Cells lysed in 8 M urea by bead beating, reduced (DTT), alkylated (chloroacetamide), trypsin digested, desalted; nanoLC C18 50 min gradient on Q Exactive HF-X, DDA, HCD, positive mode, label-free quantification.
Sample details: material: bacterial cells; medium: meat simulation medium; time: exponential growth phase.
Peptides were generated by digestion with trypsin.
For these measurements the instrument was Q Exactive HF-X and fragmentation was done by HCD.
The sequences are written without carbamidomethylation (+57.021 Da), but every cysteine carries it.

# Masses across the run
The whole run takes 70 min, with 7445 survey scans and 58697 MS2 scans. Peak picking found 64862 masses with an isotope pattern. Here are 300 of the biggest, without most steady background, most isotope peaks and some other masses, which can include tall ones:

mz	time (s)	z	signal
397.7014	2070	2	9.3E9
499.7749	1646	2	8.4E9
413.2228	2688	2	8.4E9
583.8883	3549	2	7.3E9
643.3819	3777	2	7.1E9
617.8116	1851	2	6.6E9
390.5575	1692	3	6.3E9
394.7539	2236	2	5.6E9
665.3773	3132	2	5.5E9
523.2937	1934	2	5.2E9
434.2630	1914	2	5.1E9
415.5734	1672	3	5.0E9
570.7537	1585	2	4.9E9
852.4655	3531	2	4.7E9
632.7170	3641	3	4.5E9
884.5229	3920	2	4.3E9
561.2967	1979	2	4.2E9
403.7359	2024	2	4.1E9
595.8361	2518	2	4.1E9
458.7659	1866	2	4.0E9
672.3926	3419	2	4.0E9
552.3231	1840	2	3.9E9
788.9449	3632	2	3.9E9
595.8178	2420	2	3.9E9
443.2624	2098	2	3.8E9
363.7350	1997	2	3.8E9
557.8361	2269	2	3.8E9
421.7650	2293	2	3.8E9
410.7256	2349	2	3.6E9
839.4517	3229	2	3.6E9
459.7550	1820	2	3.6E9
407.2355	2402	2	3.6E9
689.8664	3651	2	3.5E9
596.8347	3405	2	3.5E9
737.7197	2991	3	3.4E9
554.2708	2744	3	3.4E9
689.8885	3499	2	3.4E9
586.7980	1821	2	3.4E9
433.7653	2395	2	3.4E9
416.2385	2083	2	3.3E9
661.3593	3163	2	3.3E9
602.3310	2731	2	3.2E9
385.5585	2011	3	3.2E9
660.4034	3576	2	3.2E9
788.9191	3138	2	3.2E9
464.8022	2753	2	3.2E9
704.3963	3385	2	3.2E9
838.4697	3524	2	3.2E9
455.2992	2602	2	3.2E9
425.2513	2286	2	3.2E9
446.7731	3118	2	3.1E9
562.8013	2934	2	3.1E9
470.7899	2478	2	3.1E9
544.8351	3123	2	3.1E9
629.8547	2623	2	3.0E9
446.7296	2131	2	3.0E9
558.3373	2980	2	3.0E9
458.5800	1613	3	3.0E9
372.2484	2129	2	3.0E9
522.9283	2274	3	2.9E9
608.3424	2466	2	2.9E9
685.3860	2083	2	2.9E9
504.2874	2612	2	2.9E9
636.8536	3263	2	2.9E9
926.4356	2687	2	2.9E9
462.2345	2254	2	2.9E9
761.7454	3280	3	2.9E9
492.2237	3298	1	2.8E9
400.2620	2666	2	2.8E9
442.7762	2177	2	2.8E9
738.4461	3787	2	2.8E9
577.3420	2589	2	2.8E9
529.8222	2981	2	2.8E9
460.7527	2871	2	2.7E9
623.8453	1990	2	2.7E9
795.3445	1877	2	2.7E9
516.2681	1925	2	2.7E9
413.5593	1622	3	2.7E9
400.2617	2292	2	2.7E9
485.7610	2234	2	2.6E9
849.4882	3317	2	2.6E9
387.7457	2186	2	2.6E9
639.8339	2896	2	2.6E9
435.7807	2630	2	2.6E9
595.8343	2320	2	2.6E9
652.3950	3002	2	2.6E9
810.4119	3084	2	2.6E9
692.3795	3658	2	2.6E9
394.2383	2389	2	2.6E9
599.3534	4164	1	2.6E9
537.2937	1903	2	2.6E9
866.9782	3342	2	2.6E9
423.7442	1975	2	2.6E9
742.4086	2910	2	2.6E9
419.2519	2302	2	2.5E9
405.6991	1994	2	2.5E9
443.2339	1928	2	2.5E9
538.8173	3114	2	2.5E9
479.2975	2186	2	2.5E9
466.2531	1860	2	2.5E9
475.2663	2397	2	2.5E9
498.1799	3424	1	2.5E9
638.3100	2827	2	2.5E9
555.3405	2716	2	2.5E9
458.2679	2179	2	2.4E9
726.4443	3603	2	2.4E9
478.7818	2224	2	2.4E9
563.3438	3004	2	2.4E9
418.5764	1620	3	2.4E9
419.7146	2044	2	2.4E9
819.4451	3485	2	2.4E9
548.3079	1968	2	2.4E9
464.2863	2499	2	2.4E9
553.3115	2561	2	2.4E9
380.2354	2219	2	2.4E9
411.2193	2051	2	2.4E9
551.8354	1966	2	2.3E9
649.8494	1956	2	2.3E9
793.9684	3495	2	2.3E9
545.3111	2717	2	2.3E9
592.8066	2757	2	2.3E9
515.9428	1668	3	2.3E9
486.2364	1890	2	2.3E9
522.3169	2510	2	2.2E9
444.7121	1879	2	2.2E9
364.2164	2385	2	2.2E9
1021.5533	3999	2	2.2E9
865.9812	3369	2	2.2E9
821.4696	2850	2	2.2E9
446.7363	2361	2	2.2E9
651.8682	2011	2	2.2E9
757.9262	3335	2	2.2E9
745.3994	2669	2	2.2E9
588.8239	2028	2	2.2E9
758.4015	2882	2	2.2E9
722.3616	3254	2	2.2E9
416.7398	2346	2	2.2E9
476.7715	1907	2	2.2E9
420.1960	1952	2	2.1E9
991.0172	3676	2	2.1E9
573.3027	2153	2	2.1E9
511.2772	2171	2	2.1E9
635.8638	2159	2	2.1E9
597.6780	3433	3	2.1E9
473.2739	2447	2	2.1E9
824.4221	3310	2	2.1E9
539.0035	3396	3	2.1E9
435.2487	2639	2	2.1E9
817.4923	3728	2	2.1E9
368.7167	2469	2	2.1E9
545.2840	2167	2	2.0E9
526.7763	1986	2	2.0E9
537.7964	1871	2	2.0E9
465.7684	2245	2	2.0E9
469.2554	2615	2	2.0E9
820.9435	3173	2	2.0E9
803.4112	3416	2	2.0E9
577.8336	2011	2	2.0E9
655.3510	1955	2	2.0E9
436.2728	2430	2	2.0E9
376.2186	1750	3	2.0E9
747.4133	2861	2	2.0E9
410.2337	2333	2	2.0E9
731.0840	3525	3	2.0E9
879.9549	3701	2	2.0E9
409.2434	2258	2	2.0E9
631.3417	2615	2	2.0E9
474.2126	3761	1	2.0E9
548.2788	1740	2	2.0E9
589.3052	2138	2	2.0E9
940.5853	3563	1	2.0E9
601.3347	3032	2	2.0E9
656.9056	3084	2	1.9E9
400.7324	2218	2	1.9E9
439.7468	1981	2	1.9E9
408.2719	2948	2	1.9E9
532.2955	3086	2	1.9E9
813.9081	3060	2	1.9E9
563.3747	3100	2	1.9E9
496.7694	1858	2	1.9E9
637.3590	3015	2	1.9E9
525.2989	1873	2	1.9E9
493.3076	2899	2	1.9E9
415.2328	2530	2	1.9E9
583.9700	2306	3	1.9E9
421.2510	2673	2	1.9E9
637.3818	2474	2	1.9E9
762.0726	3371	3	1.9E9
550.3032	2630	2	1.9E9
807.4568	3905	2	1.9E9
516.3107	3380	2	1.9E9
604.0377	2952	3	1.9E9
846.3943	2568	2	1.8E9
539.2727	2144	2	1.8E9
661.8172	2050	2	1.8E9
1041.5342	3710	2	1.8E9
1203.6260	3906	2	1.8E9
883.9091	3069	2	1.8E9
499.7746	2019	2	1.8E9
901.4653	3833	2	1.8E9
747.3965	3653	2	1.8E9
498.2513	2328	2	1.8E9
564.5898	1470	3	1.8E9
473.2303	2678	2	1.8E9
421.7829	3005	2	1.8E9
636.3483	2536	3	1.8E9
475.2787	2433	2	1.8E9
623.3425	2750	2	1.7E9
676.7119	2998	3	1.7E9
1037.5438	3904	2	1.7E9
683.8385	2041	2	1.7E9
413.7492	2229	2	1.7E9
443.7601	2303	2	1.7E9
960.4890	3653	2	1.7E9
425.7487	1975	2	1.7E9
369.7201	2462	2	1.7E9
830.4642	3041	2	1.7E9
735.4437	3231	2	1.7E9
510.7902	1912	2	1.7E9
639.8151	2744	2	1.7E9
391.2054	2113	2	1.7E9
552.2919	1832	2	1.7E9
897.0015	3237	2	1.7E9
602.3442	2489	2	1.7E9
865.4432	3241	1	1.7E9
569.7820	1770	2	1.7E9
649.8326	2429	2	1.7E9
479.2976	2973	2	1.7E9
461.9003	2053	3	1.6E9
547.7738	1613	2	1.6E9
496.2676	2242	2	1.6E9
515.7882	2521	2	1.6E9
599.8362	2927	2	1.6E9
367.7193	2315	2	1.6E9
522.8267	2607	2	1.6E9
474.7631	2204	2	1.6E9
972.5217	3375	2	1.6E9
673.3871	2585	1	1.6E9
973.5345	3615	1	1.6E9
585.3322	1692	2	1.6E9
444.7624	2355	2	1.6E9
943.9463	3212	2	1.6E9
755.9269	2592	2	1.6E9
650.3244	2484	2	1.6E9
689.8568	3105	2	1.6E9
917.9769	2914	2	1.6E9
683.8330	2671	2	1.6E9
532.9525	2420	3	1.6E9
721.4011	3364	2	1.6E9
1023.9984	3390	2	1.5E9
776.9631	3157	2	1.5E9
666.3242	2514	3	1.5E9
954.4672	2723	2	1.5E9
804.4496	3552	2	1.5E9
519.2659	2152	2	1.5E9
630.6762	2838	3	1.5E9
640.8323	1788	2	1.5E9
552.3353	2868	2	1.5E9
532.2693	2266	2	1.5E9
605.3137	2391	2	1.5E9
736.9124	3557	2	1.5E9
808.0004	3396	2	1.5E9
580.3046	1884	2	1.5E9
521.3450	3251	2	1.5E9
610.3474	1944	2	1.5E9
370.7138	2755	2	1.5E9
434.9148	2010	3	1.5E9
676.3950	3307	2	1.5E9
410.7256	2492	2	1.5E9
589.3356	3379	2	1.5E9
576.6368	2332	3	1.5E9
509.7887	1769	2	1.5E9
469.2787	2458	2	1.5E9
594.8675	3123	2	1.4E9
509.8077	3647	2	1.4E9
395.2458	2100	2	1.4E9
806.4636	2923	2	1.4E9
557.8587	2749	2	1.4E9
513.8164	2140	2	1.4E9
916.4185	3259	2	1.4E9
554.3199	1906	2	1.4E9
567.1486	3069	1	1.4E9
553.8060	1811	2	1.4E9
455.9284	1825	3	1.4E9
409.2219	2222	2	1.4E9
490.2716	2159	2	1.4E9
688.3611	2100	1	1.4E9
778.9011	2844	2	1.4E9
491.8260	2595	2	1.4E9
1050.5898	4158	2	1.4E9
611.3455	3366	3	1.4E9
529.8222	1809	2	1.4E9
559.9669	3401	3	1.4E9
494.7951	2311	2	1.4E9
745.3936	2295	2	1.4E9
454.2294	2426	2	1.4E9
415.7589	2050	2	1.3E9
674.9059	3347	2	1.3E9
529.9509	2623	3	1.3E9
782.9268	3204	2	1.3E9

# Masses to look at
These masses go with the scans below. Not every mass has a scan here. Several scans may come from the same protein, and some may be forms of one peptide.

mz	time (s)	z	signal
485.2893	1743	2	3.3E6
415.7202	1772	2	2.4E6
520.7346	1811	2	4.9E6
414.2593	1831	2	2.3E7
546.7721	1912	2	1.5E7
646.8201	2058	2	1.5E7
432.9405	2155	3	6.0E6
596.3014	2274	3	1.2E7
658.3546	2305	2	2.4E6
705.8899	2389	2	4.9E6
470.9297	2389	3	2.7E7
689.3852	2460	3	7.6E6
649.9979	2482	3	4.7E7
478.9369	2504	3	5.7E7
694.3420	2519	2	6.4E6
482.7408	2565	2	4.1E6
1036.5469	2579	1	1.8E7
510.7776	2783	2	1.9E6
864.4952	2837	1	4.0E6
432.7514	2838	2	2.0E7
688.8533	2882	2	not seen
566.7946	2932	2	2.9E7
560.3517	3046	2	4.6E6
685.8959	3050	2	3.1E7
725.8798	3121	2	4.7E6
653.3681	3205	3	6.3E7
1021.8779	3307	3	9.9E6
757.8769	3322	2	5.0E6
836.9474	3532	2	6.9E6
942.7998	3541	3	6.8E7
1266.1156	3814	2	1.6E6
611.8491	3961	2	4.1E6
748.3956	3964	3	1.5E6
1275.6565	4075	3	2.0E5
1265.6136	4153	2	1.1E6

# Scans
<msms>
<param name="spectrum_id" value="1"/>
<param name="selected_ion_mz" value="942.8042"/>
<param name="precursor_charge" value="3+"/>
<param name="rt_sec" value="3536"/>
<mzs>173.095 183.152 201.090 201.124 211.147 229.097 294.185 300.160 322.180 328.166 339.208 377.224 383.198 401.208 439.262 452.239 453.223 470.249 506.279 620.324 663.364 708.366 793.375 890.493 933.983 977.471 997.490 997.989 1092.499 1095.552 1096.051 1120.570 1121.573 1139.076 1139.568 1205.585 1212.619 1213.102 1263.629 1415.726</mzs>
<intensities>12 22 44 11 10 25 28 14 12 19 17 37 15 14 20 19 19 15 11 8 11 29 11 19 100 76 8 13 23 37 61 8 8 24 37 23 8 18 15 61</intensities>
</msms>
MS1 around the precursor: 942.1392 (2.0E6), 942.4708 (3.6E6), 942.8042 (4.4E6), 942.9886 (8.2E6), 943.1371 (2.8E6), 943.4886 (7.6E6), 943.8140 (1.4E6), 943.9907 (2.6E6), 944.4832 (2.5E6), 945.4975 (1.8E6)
Peak annotations:
  173.095 a2
  201.090 b2
  300.160 b3
  383.198 b4-H2O
  401.208 b4
  506.279 y4
  620.324 y5
  997.490 y17 2+
  997.989 y17 2+ isotope
  1095.552 y19 2+
  1096.051 y19 2+ isotope
  1120.570 y9
  1121.573 y9 isotope
  1139.076 y20 2+
  1139.568 y20 2+ isotope
Proposed peptide: AEVTFSPVSDSVWALDHTYVNPAYR picked at isotope +2 - 0.90

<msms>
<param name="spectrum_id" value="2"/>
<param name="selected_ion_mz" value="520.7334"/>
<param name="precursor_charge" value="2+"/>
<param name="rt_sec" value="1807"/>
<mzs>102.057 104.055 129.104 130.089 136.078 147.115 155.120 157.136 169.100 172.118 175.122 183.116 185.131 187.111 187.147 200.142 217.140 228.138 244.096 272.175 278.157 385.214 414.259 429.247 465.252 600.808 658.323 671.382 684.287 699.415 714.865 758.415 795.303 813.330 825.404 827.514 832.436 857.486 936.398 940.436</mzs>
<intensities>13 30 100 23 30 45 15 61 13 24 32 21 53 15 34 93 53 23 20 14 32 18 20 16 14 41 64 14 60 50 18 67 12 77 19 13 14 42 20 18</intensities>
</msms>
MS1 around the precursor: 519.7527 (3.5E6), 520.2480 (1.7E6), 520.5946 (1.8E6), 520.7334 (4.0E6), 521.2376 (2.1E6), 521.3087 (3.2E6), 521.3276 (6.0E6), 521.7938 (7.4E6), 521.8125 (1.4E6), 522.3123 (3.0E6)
Peak annotations:
  136.078 Y immonium
  175.122 y1
  200.142 a2
  228.138 b2
  684.287 y5
  795.303 y6-H2O
  813.330 y6
Proposed peptide: NLEGYCER - 0.90

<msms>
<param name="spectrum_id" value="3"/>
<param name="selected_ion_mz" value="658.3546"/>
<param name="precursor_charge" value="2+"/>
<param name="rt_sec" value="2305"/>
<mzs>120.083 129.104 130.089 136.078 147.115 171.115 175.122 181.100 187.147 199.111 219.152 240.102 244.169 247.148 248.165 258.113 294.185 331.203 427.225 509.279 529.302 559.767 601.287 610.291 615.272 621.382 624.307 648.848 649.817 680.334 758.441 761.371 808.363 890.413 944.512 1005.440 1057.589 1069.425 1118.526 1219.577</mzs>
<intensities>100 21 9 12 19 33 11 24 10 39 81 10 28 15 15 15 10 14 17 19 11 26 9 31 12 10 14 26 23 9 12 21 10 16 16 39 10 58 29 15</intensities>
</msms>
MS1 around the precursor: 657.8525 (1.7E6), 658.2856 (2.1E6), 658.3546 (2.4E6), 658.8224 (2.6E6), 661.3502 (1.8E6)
Peak annotations:
  120.083 F immonium
  175.122 y1
  240.102 b2-H2O
  258.113 b2
  529.302 y9 2+
  621.382 y5
  648.848 precursor-H2O 2+
  758.441 y6
  944.512 y8
  1057.589 y9
Proposed peptide: EQLGEHFVVTR picked at isotope +1 - 0.85

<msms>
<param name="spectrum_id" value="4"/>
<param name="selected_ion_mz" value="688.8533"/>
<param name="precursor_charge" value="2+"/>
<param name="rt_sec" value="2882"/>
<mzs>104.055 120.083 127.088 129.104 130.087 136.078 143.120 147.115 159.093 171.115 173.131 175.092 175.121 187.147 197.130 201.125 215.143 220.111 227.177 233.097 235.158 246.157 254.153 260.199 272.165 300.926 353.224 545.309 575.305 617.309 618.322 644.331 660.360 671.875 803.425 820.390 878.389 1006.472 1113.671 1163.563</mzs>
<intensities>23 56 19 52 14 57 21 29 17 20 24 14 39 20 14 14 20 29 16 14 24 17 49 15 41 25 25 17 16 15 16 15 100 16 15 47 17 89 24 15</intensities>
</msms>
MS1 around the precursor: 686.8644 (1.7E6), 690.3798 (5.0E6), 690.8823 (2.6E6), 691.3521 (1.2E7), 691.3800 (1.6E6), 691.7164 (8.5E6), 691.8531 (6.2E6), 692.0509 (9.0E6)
Peak annotations:
  143.120 a2
  159.093 W immonium
  171.115 b2
  175.121 y1
  254.153 b3-H2O
  272.165 b3
  353.224 b4-H2O
  618.322 y5
  820.390 y7
  1006.472 y8
Proposed peptide: GLTVWSDNDITR - 0.99

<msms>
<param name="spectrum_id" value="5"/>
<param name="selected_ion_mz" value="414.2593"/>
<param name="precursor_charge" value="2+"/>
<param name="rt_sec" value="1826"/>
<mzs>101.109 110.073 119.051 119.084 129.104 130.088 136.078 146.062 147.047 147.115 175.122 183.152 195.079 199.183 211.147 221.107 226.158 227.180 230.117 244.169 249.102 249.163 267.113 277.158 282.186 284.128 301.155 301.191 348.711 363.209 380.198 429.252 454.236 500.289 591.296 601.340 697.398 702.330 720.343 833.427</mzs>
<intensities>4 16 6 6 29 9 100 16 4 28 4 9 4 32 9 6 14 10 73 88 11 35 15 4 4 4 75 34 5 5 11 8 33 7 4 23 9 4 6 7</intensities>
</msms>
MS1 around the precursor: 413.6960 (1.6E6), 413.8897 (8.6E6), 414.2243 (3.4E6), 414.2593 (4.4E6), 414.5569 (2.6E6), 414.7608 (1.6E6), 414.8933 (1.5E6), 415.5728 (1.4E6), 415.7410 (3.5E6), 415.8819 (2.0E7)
Peak annotations:
  101.109 K immonium
  129.104 y1-H2O
  130.088 y1-NH3
  147.115 y1
  199.183 a2
  227.180 b2
  230.117 int. TAG
  301.155 int. TAGA
  301.191 y3
  348.711 y8-H2O 2+
  429.252 y5
  500.289 y6
  601.340 y7
  697.398 y8-NH3
Proposed peptide: LLTAGAPGK - 0.95

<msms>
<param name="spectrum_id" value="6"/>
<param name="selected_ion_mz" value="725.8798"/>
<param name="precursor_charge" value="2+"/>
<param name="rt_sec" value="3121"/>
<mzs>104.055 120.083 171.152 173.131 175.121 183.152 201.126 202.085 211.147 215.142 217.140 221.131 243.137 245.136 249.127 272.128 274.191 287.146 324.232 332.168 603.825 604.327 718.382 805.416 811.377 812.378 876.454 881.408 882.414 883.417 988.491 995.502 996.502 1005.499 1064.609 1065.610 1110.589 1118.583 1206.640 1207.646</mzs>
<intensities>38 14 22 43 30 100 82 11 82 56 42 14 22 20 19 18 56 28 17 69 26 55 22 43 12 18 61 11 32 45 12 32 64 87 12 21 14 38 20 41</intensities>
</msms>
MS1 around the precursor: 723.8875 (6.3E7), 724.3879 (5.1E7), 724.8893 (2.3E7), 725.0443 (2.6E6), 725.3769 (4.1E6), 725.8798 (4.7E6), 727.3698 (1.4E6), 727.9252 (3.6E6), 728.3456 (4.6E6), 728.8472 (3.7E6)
Peak annotations: none
Proposed peptide: unidentified

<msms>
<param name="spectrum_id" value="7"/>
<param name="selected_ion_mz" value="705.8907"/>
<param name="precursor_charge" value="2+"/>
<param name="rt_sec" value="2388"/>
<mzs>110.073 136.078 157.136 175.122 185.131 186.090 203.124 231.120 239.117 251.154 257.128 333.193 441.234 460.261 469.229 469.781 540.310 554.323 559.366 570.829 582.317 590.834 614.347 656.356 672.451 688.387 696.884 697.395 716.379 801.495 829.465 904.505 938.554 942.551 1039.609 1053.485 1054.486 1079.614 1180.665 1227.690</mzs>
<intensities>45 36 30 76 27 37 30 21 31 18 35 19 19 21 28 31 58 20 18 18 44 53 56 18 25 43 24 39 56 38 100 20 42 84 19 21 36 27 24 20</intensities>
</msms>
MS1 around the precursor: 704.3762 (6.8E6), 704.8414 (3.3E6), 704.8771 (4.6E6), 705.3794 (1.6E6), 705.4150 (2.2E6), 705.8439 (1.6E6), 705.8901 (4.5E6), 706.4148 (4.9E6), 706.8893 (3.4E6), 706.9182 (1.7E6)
Peak annotations:
  110.073 H immonium
  175.122 y1
  186.090 int. QG
  203.124 a2
  231.120 b2
  239.117 int. TH
  251.154 int. HL
  257.128 int. QQ
  441.234 a4
  460.261 y4
  469.229 b4
  540.310 y9 2+
  554.323 a5
  582.317 b5
  590.834 y10 2+
  656.356 y11 2+
  696.884 precursor-H2O 2+
  716.379 y6
  829.465 y7
  942.551 y8
  1079.614 y9
  1180.665 y10
Proposed peptide: VMTHLIQQGLDR - 0.99

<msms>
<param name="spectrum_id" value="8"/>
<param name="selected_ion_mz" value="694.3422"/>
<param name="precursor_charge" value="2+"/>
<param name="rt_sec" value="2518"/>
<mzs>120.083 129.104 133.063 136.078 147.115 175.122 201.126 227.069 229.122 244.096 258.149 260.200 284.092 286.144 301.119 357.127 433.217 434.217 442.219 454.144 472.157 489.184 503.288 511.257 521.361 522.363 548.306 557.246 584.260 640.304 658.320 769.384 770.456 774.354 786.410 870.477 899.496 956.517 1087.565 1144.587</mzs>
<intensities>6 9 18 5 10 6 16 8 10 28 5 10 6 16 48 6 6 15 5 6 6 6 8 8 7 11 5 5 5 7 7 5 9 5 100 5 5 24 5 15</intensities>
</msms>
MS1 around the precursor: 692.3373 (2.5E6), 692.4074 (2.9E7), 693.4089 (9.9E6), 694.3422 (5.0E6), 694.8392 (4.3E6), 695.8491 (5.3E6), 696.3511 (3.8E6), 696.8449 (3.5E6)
Peak annotations:
  129.104 y1-H2O
  147.115 y1
  227.069 b2-NH3
  244.096 b2
  258.149 y2-H2O
  284.092 b3-NH3
  301.119 b3
  472.157 b5-NH3
  489.184 b5
  503.288 y4
  511.257 int. PADNL
  584.260 b6-H2O
  640.304 int. PADNLE
  769.384 y7-NH3
  786.410 y7
  899.496 y8
  956.517 y9
  1087.565 y10
  1144.587 y11
Proposed peptide: DQGMGIPADNLEK - 0.99

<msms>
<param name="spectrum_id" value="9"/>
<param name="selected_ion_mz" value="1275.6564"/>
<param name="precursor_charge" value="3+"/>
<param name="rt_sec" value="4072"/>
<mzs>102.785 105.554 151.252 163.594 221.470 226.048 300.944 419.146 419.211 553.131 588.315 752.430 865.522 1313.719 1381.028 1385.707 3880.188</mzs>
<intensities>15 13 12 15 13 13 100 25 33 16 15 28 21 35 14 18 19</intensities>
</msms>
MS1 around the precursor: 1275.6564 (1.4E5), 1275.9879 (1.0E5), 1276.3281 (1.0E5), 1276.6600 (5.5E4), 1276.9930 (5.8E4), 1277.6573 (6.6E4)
Peak annotations: none
Proposed peptide: no confident match

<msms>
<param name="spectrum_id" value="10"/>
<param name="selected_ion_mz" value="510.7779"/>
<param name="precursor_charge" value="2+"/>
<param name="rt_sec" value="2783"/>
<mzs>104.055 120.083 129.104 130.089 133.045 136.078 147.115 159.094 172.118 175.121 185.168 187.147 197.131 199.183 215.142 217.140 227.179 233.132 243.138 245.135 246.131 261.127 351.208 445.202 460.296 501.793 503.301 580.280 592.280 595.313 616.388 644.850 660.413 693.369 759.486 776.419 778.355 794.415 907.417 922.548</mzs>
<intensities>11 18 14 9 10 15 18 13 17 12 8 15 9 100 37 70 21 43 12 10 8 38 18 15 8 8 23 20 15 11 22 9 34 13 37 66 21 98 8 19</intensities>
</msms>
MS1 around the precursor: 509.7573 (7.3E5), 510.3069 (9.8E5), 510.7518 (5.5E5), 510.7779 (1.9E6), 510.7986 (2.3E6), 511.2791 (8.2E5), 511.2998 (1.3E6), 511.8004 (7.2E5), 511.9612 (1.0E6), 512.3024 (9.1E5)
Peak annotations:
  104.055 M immonium
  133.045 C(cam) immonium
  175.121 y1
  217.140 a2
  245.135 b2
  503.301 y4
  616.388 y5
  776.419 y6
Proposed peptide: MICLSLQR - 0.98

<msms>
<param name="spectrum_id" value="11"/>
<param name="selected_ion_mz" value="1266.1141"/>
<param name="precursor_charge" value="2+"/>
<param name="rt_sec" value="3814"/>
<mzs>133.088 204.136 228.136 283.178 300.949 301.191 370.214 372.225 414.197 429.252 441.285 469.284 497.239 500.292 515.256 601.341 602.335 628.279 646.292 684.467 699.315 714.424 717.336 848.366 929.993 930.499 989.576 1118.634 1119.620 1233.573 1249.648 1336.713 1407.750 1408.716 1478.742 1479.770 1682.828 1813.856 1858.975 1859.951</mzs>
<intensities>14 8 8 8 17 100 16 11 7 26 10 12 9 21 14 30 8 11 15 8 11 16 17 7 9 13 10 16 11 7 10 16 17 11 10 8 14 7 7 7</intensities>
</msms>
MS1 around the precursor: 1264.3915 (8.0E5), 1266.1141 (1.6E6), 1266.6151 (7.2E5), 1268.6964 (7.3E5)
Peak annotations:
  204.136 y2
  228.136 int. VQ
  283.178 y3-H2O
  301.191 y3
  372.225 y4
  414.197 b4
  429.252 y5
  497.239 b5-H2O
  500.292 y6
  515.256 b5
  601.341 y7
  628.279 b6-H2O
  646.292 b6
  699.315 b7-H2O
  714.424 y8
  717.336 b7
  848.366 b8
  1118.634 y12
  1249.648 y13
  1336.713 y14
  1407.750 y15
  1478.742 y16
  1682.828 y18
  1813.856 y19
Proposed peptide: ADVQTMAMGM(+15.99)AASMGSFLLTAGAPGK picked at isotope +1 - 0.98

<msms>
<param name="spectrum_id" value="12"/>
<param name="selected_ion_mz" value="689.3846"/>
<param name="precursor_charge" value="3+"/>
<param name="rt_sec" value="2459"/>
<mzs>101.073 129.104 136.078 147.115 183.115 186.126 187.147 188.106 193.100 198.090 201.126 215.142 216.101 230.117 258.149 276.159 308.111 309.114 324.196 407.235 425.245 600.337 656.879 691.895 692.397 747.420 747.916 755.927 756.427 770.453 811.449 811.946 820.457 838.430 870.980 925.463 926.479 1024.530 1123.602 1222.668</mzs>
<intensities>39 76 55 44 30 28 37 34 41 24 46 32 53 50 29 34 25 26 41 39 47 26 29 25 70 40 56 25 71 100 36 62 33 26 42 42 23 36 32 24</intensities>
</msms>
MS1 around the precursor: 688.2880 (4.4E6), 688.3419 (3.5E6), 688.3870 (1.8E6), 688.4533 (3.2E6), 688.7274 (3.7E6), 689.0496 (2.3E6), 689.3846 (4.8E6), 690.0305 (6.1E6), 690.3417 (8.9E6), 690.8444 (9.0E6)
Peak annotations: none
Proposed peptide: none found

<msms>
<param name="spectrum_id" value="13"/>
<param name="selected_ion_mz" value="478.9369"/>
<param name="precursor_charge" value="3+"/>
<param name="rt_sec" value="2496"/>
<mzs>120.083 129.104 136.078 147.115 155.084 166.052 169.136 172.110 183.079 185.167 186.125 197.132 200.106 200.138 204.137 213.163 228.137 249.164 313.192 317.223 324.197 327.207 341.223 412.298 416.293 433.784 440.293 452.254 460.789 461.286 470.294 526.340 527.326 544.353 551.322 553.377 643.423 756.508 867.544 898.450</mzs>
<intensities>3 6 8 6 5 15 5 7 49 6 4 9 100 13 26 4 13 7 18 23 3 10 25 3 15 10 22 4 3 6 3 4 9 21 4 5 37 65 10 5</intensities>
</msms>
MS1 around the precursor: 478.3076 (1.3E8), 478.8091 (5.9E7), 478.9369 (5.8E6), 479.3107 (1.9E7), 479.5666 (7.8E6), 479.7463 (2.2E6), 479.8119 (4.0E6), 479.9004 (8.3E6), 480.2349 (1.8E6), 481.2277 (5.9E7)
Peak annotations: none
Proposed peptide: unidentified

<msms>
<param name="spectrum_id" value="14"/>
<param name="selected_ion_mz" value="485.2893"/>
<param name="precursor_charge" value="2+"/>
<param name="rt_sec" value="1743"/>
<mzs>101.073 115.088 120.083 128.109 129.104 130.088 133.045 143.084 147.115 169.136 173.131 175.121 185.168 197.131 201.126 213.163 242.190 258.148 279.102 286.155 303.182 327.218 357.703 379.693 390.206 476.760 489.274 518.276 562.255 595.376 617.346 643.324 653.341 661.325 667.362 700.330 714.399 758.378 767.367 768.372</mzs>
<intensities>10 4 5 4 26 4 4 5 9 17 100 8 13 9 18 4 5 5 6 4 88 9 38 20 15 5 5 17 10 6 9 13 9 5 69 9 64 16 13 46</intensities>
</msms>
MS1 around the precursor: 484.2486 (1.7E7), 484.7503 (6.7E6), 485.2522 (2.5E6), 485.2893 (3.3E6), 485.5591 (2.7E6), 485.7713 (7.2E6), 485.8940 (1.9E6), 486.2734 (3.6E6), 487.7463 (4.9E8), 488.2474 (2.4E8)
Peak annotations:
  101.073 Q immonium
  115.088 a2
  143.084 b2
  175.121 y1
  357.703 y6 2+
  518.276 y4
  617.346 y5
  714.399 y6
Proposed peptide: AAIPVQQSR - 0.90

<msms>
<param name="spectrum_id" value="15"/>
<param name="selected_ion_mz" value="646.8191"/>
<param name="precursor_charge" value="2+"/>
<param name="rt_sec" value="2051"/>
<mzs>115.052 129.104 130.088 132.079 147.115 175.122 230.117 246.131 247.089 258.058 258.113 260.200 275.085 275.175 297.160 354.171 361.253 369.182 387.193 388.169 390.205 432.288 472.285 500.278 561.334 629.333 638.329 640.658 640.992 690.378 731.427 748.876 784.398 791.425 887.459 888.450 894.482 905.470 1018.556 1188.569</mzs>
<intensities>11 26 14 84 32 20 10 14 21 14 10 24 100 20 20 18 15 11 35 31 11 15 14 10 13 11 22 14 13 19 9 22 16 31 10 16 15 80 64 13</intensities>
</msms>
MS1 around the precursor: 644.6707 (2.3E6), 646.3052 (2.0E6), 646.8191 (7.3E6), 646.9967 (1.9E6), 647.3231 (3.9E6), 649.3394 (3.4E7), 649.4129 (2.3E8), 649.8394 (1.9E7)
Peak annotations:
  129.104 y1-H2O
  130.088 y1-NH3
  147.115 y1
  247.089 a2
  258.058 b2-NH3
  260.200 y2
  275.085 b2
  361.253 y3
  388.169 b3
  432.288 y4
  561.334 y5
  690.378 y6
  791.425 y7
  887.459 y8-H2O
  888.450 y8-NH3
  905.470 y8
  1018.556 y9
Proposed peptide: NCLNTEEATIK - 0.99

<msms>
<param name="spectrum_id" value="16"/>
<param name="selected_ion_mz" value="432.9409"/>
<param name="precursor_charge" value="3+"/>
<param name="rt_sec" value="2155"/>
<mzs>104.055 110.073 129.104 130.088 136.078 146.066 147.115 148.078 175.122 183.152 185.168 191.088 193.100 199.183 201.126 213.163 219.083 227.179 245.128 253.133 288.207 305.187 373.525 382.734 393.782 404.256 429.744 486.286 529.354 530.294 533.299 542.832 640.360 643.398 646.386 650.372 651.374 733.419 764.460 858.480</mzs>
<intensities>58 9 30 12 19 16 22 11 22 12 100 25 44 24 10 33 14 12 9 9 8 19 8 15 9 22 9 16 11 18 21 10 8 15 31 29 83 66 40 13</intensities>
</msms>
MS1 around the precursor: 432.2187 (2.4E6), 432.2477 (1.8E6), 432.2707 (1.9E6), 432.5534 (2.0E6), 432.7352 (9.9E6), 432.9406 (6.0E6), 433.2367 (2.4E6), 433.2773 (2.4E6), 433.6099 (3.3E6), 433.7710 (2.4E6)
Peak annotations:
  129.104 y1-H2O
  130.088 y1-NH3
  147.115 y1
  185.168 a2
  201.126 y2-NH3
  213.163 b2
  429.744 y8 2+
  486.286 y9 2+
  542.832 y10 2+
  858.480 y8
Proposed peptide: IVILAEKPSQAK - 0.90

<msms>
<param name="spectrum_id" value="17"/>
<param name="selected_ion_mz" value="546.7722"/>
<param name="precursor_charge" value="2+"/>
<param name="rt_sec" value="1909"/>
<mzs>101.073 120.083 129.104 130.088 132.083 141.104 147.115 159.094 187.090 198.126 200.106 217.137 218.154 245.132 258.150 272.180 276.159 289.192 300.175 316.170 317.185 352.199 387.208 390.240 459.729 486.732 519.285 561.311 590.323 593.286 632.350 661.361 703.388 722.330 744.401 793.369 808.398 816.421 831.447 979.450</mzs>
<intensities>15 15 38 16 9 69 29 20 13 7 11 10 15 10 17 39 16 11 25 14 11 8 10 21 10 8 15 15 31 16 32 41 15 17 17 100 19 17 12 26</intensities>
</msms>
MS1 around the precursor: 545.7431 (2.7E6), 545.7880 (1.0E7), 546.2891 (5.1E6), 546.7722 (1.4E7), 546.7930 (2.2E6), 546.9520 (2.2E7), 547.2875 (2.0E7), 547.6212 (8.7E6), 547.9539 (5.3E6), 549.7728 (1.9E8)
Peak annotations:
  129.104 y1-H2O
  130.088 y1-NH3
  147.115 y1
  159.094 W immonium
  258.150 y2-H2O
  272.180 a2
  276.159 y2
  300.175 b2
  593.286 y5
  722.330 y6
  793.369 y7
  979.450 y8
Proposed peptide: IWAESTEEK - 0.99

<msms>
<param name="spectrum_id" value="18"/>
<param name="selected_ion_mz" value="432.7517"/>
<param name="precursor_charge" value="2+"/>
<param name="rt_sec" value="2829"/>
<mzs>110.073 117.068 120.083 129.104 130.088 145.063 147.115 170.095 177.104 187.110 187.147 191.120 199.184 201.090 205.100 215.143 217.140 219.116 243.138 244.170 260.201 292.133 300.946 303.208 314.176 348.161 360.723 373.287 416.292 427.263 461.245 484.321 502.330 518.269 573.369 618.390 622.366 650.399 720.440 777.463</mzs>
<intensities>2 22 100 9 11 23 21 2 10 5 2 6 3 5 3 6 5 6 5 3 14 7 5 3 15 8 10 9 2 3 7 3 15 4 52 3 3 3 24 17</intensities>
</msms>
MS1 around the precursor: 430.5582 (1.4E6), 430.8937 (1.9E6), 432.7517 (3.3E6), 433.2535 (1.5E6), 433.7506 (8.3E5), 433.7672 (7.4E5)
Peak annotations:
  117.068 a2
  120.083 F immonium
  129.104 y1-H2O
  130.088 y1-NH3
  145.063 b2
  147.115 y1
  177.104 int. GF-CO
  191.120 int. FA-CO
  201.090 int. AE
  205.100 int. GF
  215.143 int. EL-CO
  219.116 int. FA
  243.138 int. EL
  260.201 y2
  292.133 b3
  314.176 int. AEL
  348.161 int. FAE
  360.723 y6 2+
  373.287 y3
  427.263 int. AELI
  461.245 int. FAEL
  484.321 y4-H2O
  502.330 y4
  573.369 y5
  720.440 y6
  777.463 y7
Proposed peptide: SGFAELIK - 0.99

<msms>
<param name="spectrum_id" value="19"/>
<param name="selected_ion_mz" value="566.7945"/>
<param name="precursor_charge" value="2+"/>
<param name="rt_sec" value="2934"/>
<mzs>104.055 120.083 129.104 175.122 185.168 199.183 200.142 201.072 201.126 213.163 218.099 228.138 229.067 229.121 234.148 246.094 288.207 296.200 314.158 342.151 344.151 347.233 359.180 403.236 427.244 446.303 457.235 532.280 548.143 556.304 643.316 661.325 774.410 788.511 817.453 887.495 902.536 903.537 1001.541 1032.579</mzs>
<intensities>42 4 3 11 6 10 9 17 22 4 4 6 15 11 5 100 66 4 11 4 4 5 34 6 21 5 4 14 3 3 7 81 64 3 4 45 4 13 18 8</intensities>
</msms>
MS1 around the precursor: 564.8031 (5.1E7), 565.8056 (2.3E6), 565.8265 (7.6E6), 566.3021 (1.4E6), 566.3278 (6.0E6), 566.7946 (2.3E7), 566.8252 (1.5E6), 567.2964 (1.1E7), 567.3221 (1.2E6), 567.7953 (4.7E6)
Peak annotations:
  104.055 M immonium
  175.122 y1
  200.142 int. NL-CO
  218.099 a2
  228.138 int. NL
  229.067 b2-NH3
  246.094 b2
  288.207 y2
  342.151 b3-NH3
  359.180 b3
  403.236 y3
  532.280 y4
  643.316 y5-H2O
  661.325 y5
  774.410 y6
  887.495 y7
  1001.541 y8
Proposed peptide: MNLIEEDLR - 0.99
Probably co-isolated: VEDDLIVLSK, 2+, precursor 565.83. Ions: b2 229.121, y2 234.148, b3 344.151, y3 347.233, y4 446.303, y8 902.536

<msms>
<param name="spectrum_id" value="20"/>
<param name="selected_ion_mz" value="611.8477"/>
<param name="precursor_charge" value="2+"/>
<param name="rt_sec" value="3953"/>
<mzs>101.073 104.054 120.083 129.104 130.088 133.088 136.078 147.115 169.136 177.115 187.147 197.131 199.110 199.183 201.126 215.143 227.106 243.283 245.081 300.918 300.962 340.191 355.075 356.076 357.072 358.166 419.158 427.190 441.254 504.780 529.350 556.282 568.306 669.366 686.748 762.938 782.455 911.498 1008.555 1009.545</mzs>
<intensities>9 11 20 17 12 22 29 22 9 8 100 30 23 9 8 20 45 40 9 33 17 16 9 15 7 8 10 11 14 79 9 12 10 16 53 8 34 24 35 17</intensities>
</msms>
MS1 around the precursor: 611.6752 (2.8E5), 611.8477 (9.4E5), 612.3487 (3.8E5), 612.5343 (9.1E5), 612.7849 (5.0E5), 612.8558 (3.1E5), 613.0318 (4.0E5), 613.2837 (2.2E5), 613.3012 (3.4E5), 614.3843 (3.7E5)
Peak annotations:
  120.083 F immonium
  129.104 y1-H2O
  130.088 y1-NH3
  147.115 y1
  187.147 a2
  197.131 b2-H2O
  199.110 int. PE-CO
  215.143 b2
  227.106 int. PE
  340.191 int. LPE
  441.254 y3
  504.780 y8 2+
  556.282 y4
  568.306 int. PELID
  669.366 y5
  782.455 y6
  911.498 y7
  1008.555 y8
Proposed peptide: TLPELIDFFK - 0.99

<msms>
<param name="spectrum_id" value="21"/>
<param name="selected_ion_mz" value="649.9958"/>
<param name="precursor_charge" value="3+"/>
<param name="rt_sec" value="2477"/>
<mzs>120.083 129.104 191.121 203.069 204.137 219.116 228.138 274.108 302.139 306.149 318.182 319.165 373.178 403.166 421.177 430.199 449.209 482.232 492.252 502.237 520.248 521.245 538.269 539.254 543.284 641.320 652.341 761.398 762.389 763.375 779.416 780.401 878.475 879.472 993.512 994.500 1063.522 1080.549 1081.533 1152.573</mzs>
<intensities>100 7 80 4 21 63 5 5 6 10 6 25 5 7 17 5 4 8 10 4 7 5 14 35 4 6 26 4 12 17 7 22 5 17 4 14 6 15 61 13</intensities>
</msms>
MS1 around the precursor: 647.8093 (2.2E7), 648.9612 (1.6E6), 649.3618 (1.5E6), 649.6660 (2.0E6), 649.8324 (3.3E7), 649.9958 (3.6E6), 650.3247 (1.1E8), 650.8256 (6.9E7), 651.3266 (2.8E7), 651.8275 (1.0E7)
Peak annotations:
  120.083 F immonium
  129.104 y1-H2O
  318.182 b3
  492.252 a5
  502.237 b5-H2O
  520.248 b5
  762.389 b7-H2O
  780.401 b7
  1063.522 y9-NH3
  1080.549 y9
  1152.573 b10
Proposed peptide: LGFDSFISRETM(+15.99)IAESK picked at isotope +1 - 0.40; else NDVLNGIRAQMSAMNEGK - 0.10
Another sequence also explains some of the peaks.

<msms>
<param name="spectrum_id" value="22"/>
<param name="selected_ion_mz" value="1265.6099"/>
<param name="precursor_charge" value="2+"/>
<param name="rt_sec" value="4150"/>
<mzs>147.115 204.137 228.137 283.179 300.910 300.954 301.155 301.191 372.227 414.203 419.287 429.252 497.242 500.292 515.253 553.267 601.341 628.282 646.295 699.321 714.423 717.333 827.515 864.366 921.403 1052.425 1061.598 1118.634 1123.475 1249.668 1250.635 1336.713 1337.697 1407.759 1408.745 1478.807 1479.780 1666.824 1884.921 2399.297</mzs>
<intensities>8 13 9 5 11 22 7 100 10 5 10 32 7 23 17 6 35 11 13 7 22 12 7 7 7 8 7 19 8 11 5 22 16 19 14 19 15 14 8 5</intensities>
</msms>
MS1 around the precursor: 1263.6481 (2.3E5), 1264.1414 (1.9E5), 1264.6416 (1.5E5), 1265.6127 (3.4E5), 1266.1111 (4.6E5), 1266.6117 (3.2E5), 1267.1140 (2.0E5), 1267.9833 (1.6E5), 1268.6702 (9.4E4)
Compared with scan 5, this peptide measures about 1702.70 Da heavier. Recurring here: that scan's y1, y3, y5, y6 and y7.
Peak annotations:
  147.115 y1
  204.137 y2
  228.137 int. VQ
  283.179 y3-H2O
  301.155 int. TAGA
  301.191 y3
  372.227 y4
  414.203 b4
  429.252 y5
  497.242 b5-H2O
  500.292 y6
  515.253 b5
  601.341 y7
  628.282 b6-H2O
  646.295 b6
  699.321 b7-H2O
  714.423 y8
  717.333 b7
  827.515 y9
  864.366 b8
  921.403 b9
  1052.425 b10
  1061.598 y11
  1118.634 y12
  1123.475 b11
  1249.668 y13
  1336.713 y14
  1407.759 y15
  1478.807 y16
  1884.921 y20
Proposed peptide: ADVQTMAM(+15.99)GMAASMGSFLLTAGAPGK - 0.99

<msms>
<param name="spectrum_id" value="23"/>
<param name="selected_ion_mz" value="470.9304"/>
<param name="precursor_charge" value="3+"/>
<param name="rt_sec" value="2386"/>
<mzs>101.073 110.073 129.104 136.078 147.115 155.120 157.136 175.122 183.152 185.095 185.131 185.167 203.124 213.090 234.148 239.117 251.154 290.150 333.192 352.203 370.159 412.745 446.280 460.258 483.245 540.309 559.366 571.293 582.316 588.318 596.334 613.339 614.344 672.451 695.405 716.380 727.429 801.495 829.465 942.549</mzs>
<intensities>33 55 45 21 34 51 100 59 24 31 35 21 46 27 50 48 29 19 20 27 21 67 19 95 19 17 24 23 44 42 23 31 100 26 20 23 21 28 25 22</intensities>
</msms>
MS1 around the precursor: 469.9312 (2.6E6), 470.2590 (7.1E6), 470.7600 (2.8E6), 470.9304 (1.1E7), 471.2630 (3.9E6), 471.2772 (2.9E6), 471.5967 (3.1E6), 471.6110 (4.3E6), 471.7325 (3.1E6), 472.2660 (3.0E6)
The same neutral mass as scan 7, in a different charge state and at about the same time. Shared peaks include that scan's b5, y1, y4, y6, y7, y8 and y9 2+.
Peak annotations:
  101.073 Q immonium
  110.073 H immonium
  175.122 y1
  203.124 a2
  290.150 y2
  352.203 int. THL
  370.159 int. MTH
  460.258 y4
  483.245 int. MTHL
  540.309 y9 2+
  571.293 y5-NH3
  582.316 b5
  588.318 y5
  695.405 b6
  716.380 y6
  829.465 y7
  942.549 y8
Proposed peptide: VMTHLIQQGLDR - 0.99
Probably co-isolated: ALSTTHEILIASR, 3+, precursor 471.28. Ions: b2 185.131, y3 333.192, y4 446.280, y5 559.366, y6 672.451, y7 801.495

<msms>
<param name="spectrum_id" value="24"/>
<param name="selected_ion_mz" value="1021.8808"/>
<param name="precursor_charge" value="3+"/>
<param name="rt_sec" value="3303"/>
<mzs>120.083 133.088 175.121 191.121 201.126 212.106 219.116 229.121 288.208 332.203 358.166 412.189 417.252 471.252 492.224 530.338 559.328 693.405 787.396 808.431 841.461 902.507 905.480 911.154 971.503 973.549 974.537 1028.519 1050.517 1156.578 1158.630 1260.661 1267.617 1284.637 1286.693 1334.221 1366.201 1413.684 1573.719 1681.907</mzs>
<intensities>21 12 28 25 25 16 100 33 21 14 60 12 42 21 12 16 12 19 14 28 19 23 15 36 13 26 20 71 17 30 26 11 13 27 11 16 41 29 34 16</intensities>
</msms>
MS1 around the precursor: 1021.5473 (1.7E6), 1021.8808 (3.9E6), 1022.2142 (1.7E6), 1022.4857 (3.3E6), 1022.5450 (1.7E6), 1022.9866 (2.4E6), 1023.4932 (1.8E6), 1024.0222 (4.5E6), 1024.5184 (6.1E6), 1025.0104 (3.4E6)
Peak annotations:
  120.083 F immonium
  175.121 y1
  191.121 a2
  219.116 b2
  332.203 b3
  412.189 int. PNAE
  559.328 y5
  841.461 y17 2+
  902.507 y8
  905.480 y18 2+
  973.549 y9
  1158.630 y11
  1260.661 y24 2+
  1286.693 y12
  1334.221 y26-CH4SO 2+
  1366.201 y26 2+
  1681.907 y17
Proposed peptide: FALPNAEIM(+15.99)IHQPLGGAQGQATEIEIAAR picked at isotope +1 - 0.85

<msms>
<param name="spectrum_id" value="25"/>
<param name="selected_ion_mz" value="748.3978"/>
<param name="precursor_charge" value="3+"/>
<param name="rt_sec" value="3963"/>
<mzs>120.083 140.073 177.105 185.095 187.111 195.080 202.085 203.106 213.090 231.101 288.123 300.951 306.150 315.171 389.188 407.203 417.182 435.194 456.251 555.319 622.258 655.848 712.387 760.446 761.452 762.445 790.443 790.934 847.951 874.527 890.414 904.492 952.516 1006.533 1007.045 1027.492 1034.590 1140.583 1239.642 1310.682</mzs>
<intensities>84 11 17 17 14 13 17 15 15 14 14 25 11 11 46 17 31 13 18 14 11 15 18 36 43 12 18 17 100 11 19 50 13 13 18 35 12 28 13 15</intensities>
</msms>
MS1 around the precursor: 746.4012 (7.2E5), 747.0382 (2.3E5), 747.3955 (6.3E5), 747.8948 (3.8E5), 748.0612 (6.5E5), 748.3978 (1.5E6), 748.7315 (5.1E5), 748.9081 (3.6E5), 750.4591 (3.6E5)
Peak annotations:
  120.083 F immonium
  203.106 a2
  213.090 b2-H2O
  231.101 b2
  288.123 b3
  306.150 int. TGF
  417.182 b4-H2O
  435.194 b4
  655.848 y11 2+
  712.387 y12 2+
  790.443 y14 2+
  790.934 b15 2+
  847.951 y15 2+
  890.414 y7
  904.492 y16 2+
  1006.533 y18 2+
  1027.492 y8
  1140.583 y9
  1239.642 y10
  1310.682 y11
Proposed peptide: ETGFIN(+0.98)GVIAVLHDITEQER picked at isotope +1 - 0.90

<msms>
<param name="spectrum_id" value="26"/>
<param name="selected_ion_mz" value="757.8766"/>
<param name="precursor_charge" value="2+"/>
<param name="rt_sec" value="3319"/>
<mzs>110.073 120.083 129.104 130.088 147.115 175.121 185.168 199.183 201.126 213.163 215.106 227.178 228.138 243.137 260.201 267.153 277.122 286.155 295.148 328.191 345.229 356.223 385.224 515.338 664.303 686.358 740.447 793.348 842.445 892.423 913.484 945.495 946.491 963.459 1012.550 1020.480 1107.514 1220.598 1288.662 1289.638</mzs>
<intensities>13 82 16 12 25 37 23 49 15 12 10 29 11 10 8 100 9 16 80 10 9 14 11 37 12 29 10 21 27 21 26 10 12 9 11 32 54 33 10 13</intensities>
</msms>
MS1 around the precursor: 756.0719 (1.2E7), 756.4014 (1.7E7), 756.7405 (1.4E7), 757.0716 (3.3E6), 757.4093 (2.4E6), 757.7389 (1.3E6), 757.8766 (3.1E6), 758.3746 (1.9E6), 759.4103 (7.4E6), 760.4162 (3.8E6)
Peak annotations:
  120.083 F immonium
  129.104 y1-H2O
  130.088 y1-NH3
  147.115 y1
  201.126 int. LS
  228.138 int. GAV
  243.137 int. EL
  267.153 a2
  295.148 b2
  664.303 y5
  793.348 y6
  892.423 y7
  963.459 y8
  1020.480 y9
  1107.514 y10
  1220.598 y11
Proposed peptide: FFLSGAVECELDK - 0.99
Probably co-isolated: ILFEVAGVPEDVAR, 2+, precursor 757.93. Ions: y1 175.121, b2 227.178, y3 345.229, y6 686.358, y8 842.445, y9 913.484, y10 1012.550

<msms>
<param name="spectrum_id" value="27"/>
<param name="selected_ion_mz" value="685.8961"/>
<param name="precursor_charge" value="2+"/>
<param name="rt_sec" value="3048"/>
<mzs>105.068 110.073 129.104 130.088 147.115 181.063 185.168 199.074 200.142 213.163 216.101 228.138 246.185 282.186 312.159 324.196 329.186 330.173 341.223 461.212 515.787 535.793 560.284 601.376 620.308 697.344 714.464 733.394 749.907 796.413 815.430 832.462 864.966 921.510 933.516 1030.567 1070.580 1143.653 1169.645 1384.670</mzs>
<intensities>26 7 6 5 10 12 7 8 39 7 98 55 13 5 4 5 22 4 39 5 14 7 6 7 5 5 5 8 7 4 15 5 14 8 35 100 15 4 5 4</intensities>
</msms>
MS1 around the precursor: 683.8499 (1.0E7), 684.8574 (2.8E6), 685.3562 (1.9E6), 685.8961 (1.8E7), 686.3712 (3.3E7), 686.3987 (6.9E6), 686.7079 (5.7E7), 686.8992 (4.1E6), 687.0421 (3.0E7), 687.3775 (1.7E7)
Peak annotations:
  185.168 int. VI-CO
  200.142 a2
  213.163 int. VI
  228.138 b2
  324.196 b3-NH3
  341.223 b3
  515.787 y9 2+
  620.308 y5
  733.394 y6
  815.430 y7-NH3
  832.462 y7
  933.516 y8
  1030.567 y9
  1143.653 y10
Proposed peptide: NLIPTVIEQTSR - 0.99

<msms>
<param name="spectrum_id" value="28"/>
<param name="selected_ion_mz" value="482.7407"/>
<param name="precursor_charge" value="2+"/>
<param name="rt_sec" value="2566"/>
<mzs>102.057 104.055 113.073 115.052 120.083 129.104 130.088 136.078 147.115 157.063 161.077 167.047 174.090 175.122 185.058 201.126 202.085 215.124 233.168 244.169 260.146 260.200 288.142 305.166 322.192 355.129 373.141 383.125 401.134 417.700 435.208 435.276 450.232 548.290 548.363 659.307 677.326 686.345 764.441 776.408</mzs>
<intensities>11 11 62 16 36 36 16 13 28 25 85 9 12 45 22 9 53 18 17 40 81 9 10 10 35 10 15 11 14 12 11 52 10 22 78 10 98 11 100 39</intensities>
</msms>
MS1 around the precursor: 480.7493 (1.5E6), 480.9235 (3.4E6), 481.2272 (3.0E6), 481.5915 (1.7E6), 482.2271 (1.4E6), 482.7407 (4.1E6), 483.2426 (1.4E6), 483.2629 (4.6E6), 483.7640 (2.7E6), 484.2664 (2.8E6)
Peak annotations: none
Proposed peptide: no peptide assigned

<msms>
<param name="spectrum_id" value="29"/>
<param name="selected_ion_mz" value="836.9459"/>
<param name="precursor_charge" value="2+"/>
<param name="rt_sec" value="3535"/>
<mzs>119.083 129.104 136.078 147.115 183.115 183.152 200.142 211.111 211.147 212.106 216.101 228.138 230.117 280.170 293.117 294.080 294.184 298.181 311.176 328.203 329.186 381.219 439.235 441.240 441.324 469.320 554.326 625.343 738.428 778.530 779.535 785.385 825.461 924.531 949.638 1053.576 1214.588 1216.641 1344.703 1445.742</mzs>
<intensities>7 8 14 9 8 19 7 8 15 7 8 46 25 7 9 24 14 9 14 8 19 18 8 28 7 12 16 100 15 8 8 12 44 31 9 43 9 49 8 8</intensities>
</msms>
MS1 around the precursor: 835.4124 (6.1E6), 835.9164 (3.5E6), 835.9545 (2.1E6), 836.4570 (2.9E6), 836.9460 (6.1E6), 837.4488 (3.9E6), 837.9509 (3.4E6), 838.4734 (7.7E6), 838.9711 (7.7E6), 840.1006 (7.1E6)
Peak annotations:
  129.104 y1-H2O
  136.078 Y immonium
  147.115 y1
  183.152 int. LP-CO
  200.142 a2
  211.111 b2-NH3
  211.147 int. LP
  212.106 int. TQ-H2O
  216.101 int. NT
  228.138 b2
  230.117 int. TQ
  280.170 int. SLP-H2O
  293.117 int. YE
  294.184 y2
  298.181 int. SLP
  311.176 b3-H2O
  329.186 b3
  381.219 y3
  439.235 b4-H2O
  625.343 y5
  738.428 y6
  825.461 y7
  924.531 y8
  1053.576 y9
  1216.641 y10
  1344.703 y11
  1445.742 y12
Proposed peptide: LNTQYEVSLPFSFK - 0.99

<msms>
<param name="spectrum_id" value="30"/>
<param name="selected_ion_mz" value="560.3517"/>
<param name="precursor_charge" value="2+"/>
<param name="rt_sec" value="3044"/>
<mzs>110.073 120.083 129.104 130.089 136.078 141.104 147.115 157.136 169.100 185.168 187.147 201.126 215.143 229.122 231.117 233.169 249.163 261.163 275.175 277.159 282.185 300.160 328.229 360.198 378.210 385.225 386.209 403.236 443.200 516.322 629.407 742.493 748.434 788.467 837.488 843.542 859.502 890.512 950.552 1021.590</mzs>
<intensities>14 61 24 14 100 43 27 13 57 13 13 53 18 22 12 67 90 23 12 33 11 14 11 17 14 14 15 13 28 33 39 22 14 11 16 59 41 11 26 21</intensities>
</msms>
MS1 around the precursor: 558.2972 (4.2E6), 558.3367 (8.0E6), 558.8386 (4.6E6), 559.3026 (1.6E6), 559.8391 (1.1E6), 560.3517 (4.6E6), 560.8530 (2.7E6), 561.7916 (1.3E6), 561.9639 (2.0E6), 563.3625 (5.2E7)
Peak annotations:
  129.104 y1-H2O
  130.089 y1-NH3
  136.078 Y immonium
  147.115 y1
  187.147 int. TL-CO
  215.143 int. TL
  249.163 a2
  275.175 y2
  277.159 b2
  328.229 int. TLL
  360.198 b3-H2O
  378.210 b3
  385.225 y3-H2O
  386.209 y3-NH3
  403.236 y3
  516.322 y4
  629.407 y5
  742.493 y6
  843.542 y7
Proposed peptide: LYTLLLQQK - 0.99

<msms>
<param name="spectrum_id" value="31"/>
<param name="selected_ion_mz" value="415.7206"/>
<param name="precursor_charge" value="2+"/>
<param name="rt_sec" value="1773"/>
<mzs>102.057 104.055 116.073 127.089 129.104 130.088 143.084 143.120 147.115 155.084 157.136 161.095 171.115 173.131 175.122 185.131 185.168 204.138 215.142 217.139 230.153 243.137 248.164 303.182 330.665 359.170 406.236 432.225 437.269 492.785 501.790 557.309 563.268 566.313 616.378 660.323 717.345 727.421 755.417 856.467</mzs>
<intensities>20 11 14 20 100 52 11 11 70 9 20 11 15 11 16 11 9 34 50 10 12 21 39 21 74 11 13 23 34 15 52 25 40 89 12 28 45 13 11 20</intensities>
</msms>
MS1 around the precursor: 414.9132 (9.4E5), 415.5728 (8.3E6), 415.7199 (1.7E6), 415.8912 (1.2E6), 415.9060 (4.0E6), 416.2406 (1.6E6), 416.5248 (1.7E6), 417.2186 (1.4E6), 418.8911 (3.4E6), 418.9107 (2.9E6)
Peak annotations:
  102.057 E immonium
  104.055 M immonium
  143.120 a2
  171.115 b2
  175.122 y1
  303.182 y2
  330.665 y5 2+
  432.225 y3
  563.268 y4
  660.323 y5
  717.345 y6
Proposed peptide: LGPMEQR - 0.99

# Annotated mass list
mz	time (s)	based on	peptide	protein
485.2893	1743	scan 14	AAIPVQQSR	murJ
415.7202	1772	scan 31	LGPMEQR	DNA topoisomerase (A0A1D2LZI6)
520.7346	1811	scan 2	NLEGYCER	DNA topoisomerase (A0A1D2LZI6)
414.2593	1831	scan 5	LLTAGAPGK	clpP
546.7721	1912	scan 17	IWAESTEEK	walK
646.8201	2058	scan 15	NCLNTEEATIK	aroB
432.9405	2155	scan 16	IVILAEKPSQAK	DNA topoisomerase (A0A1D2LZI6)
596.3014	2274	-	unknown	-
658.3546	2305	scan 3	EQLGEHFVVTR picked at isotope +1	mraZ
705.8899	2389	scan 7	VMTHLIQQGLDR	aroB
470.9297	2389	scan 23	VMTHLIQQGLDR	aroB
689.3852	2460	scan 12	unknown	-
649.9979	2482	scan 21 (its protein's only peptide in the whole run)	LGFDSFISRETM(+15.99)IAESK picked at isotope +1 (only a guess)	Sulfatase N-terminal domain-containing protein (A0A1D2LU72), if the peptide is right (rests on one peptide)
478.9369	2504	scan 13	unknown	-
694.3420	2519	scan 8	DQGMGIPADNLEK	walK
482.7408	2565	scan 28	unknown	-
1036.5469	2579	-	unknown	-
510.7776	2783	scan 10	MICLSLQR	Putative transcriptional regulator/sugar kinase, ROK familly (A0A1D2LPF9)
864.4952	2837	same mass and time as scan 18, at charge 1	SGFAELIK	aroB
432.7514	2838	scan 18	SGFAELIK	aroB
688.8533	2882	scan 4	GLTVWSDNDITR	murJ
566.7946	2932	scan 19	MNLIEEDLR	GNAT family N-acetyltransferase (A0A1D2JQN5)
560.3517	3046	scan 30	LYTLLLQQK	DNA topoisomerase (A0A1D2LZI6)
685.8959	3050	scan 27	NLIPTVIEQTSR	clpP
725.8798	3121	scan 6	unknown	-
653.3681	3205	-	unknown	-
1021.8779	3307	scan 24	FALPNAEIM(+15.99)IHQPLGGAQGQATEIEIAAR picked at isotope +1	clpP
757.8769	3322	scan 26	FFLSGAVECELDK	mraZ
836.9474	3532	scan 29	LNTQYEVSLPFSFK	Putative transcriptional regulator/sugar kinase, ROK familly (A0A1D2LPF9)
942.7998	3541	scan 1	AEVTFSPVSDSVWALDHTYVNPAYR picked at isotope +2	GNAT family N-acetyltransferase (A0A1D2JQN5)
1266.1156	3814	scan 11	ADVQTMAMGM(+15.99)AASMGSFLLTAGAPGK picked at isotope +1	clpP
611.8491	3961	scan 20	TLPELIDFFK	DNA topoisomerase (A0A1D2LZI6)
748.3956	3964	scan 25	ETGFIN(+0.98)GVIAVLHDITEQER picked at isotope +1	walK
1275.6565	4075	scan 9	unknown	-
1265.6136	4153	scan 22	ADVQTMAM(+15.99)GMAASMGSFLLTAGAPGK	clpP

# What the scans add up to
- Scans 1 and 19: 2 peptides of GNAT family N-acetyltransferase (BTBSAS_120059, A0A1D2JQN5). These scans cover residues 1-9 and 21-45 of its 91 residues.
- Scans 2, 16, 20, 30 and 31: 5 peptides of DNA topoisomerase (CNY62_01530, A0A1D2LZI6). These scans cover residues 3-14, 181-189, 247-256, 340-347 and 390-396 of its 705 residues.
- Scans 3 and 26: 2 peptides of Transcriptional regulator MraZ (mraZ, A0A1D2K4J8). These scans cover residues 24-34 and 71-83 of its 143 residues.
- Scans 4 and 14: 2 peptides of Lipid II flippase (murJ, A0A1D2LHK4). These scans cover residues 121-132 and 229-237 of its 543 residues.
- Scans 5, 11, 22, 24 and 27: 4 peptides of ATP-dependent Clp protease proteolytic subunit (clpP, A0A1D2LGV8). These scans cover residues 2-13, 86-111 and 113-141 of its 197 residues.
- Scans 7, 15, 18 and 23: 3 peptides of 3-dehydroquinate synthase (aroB, A0A1D2LLQ3). These scans cover residues 20-30, 86-97 and 181-188 of its 359 residues.
- Scans 8, 17 and 25: 3 peptides of histidine kinase (walK, A0A1D2K437). These scans cover residues 362-381, 540-552 and 589-597 of its 619 residues.
- Scans 10 and 29: 2 peptides of Putative transcriptional regulator/sugar kinase, ROK familly (BTBSAS_50114, A0A1D2LPF9). These scans cover residues 318-339 of its 339 residues.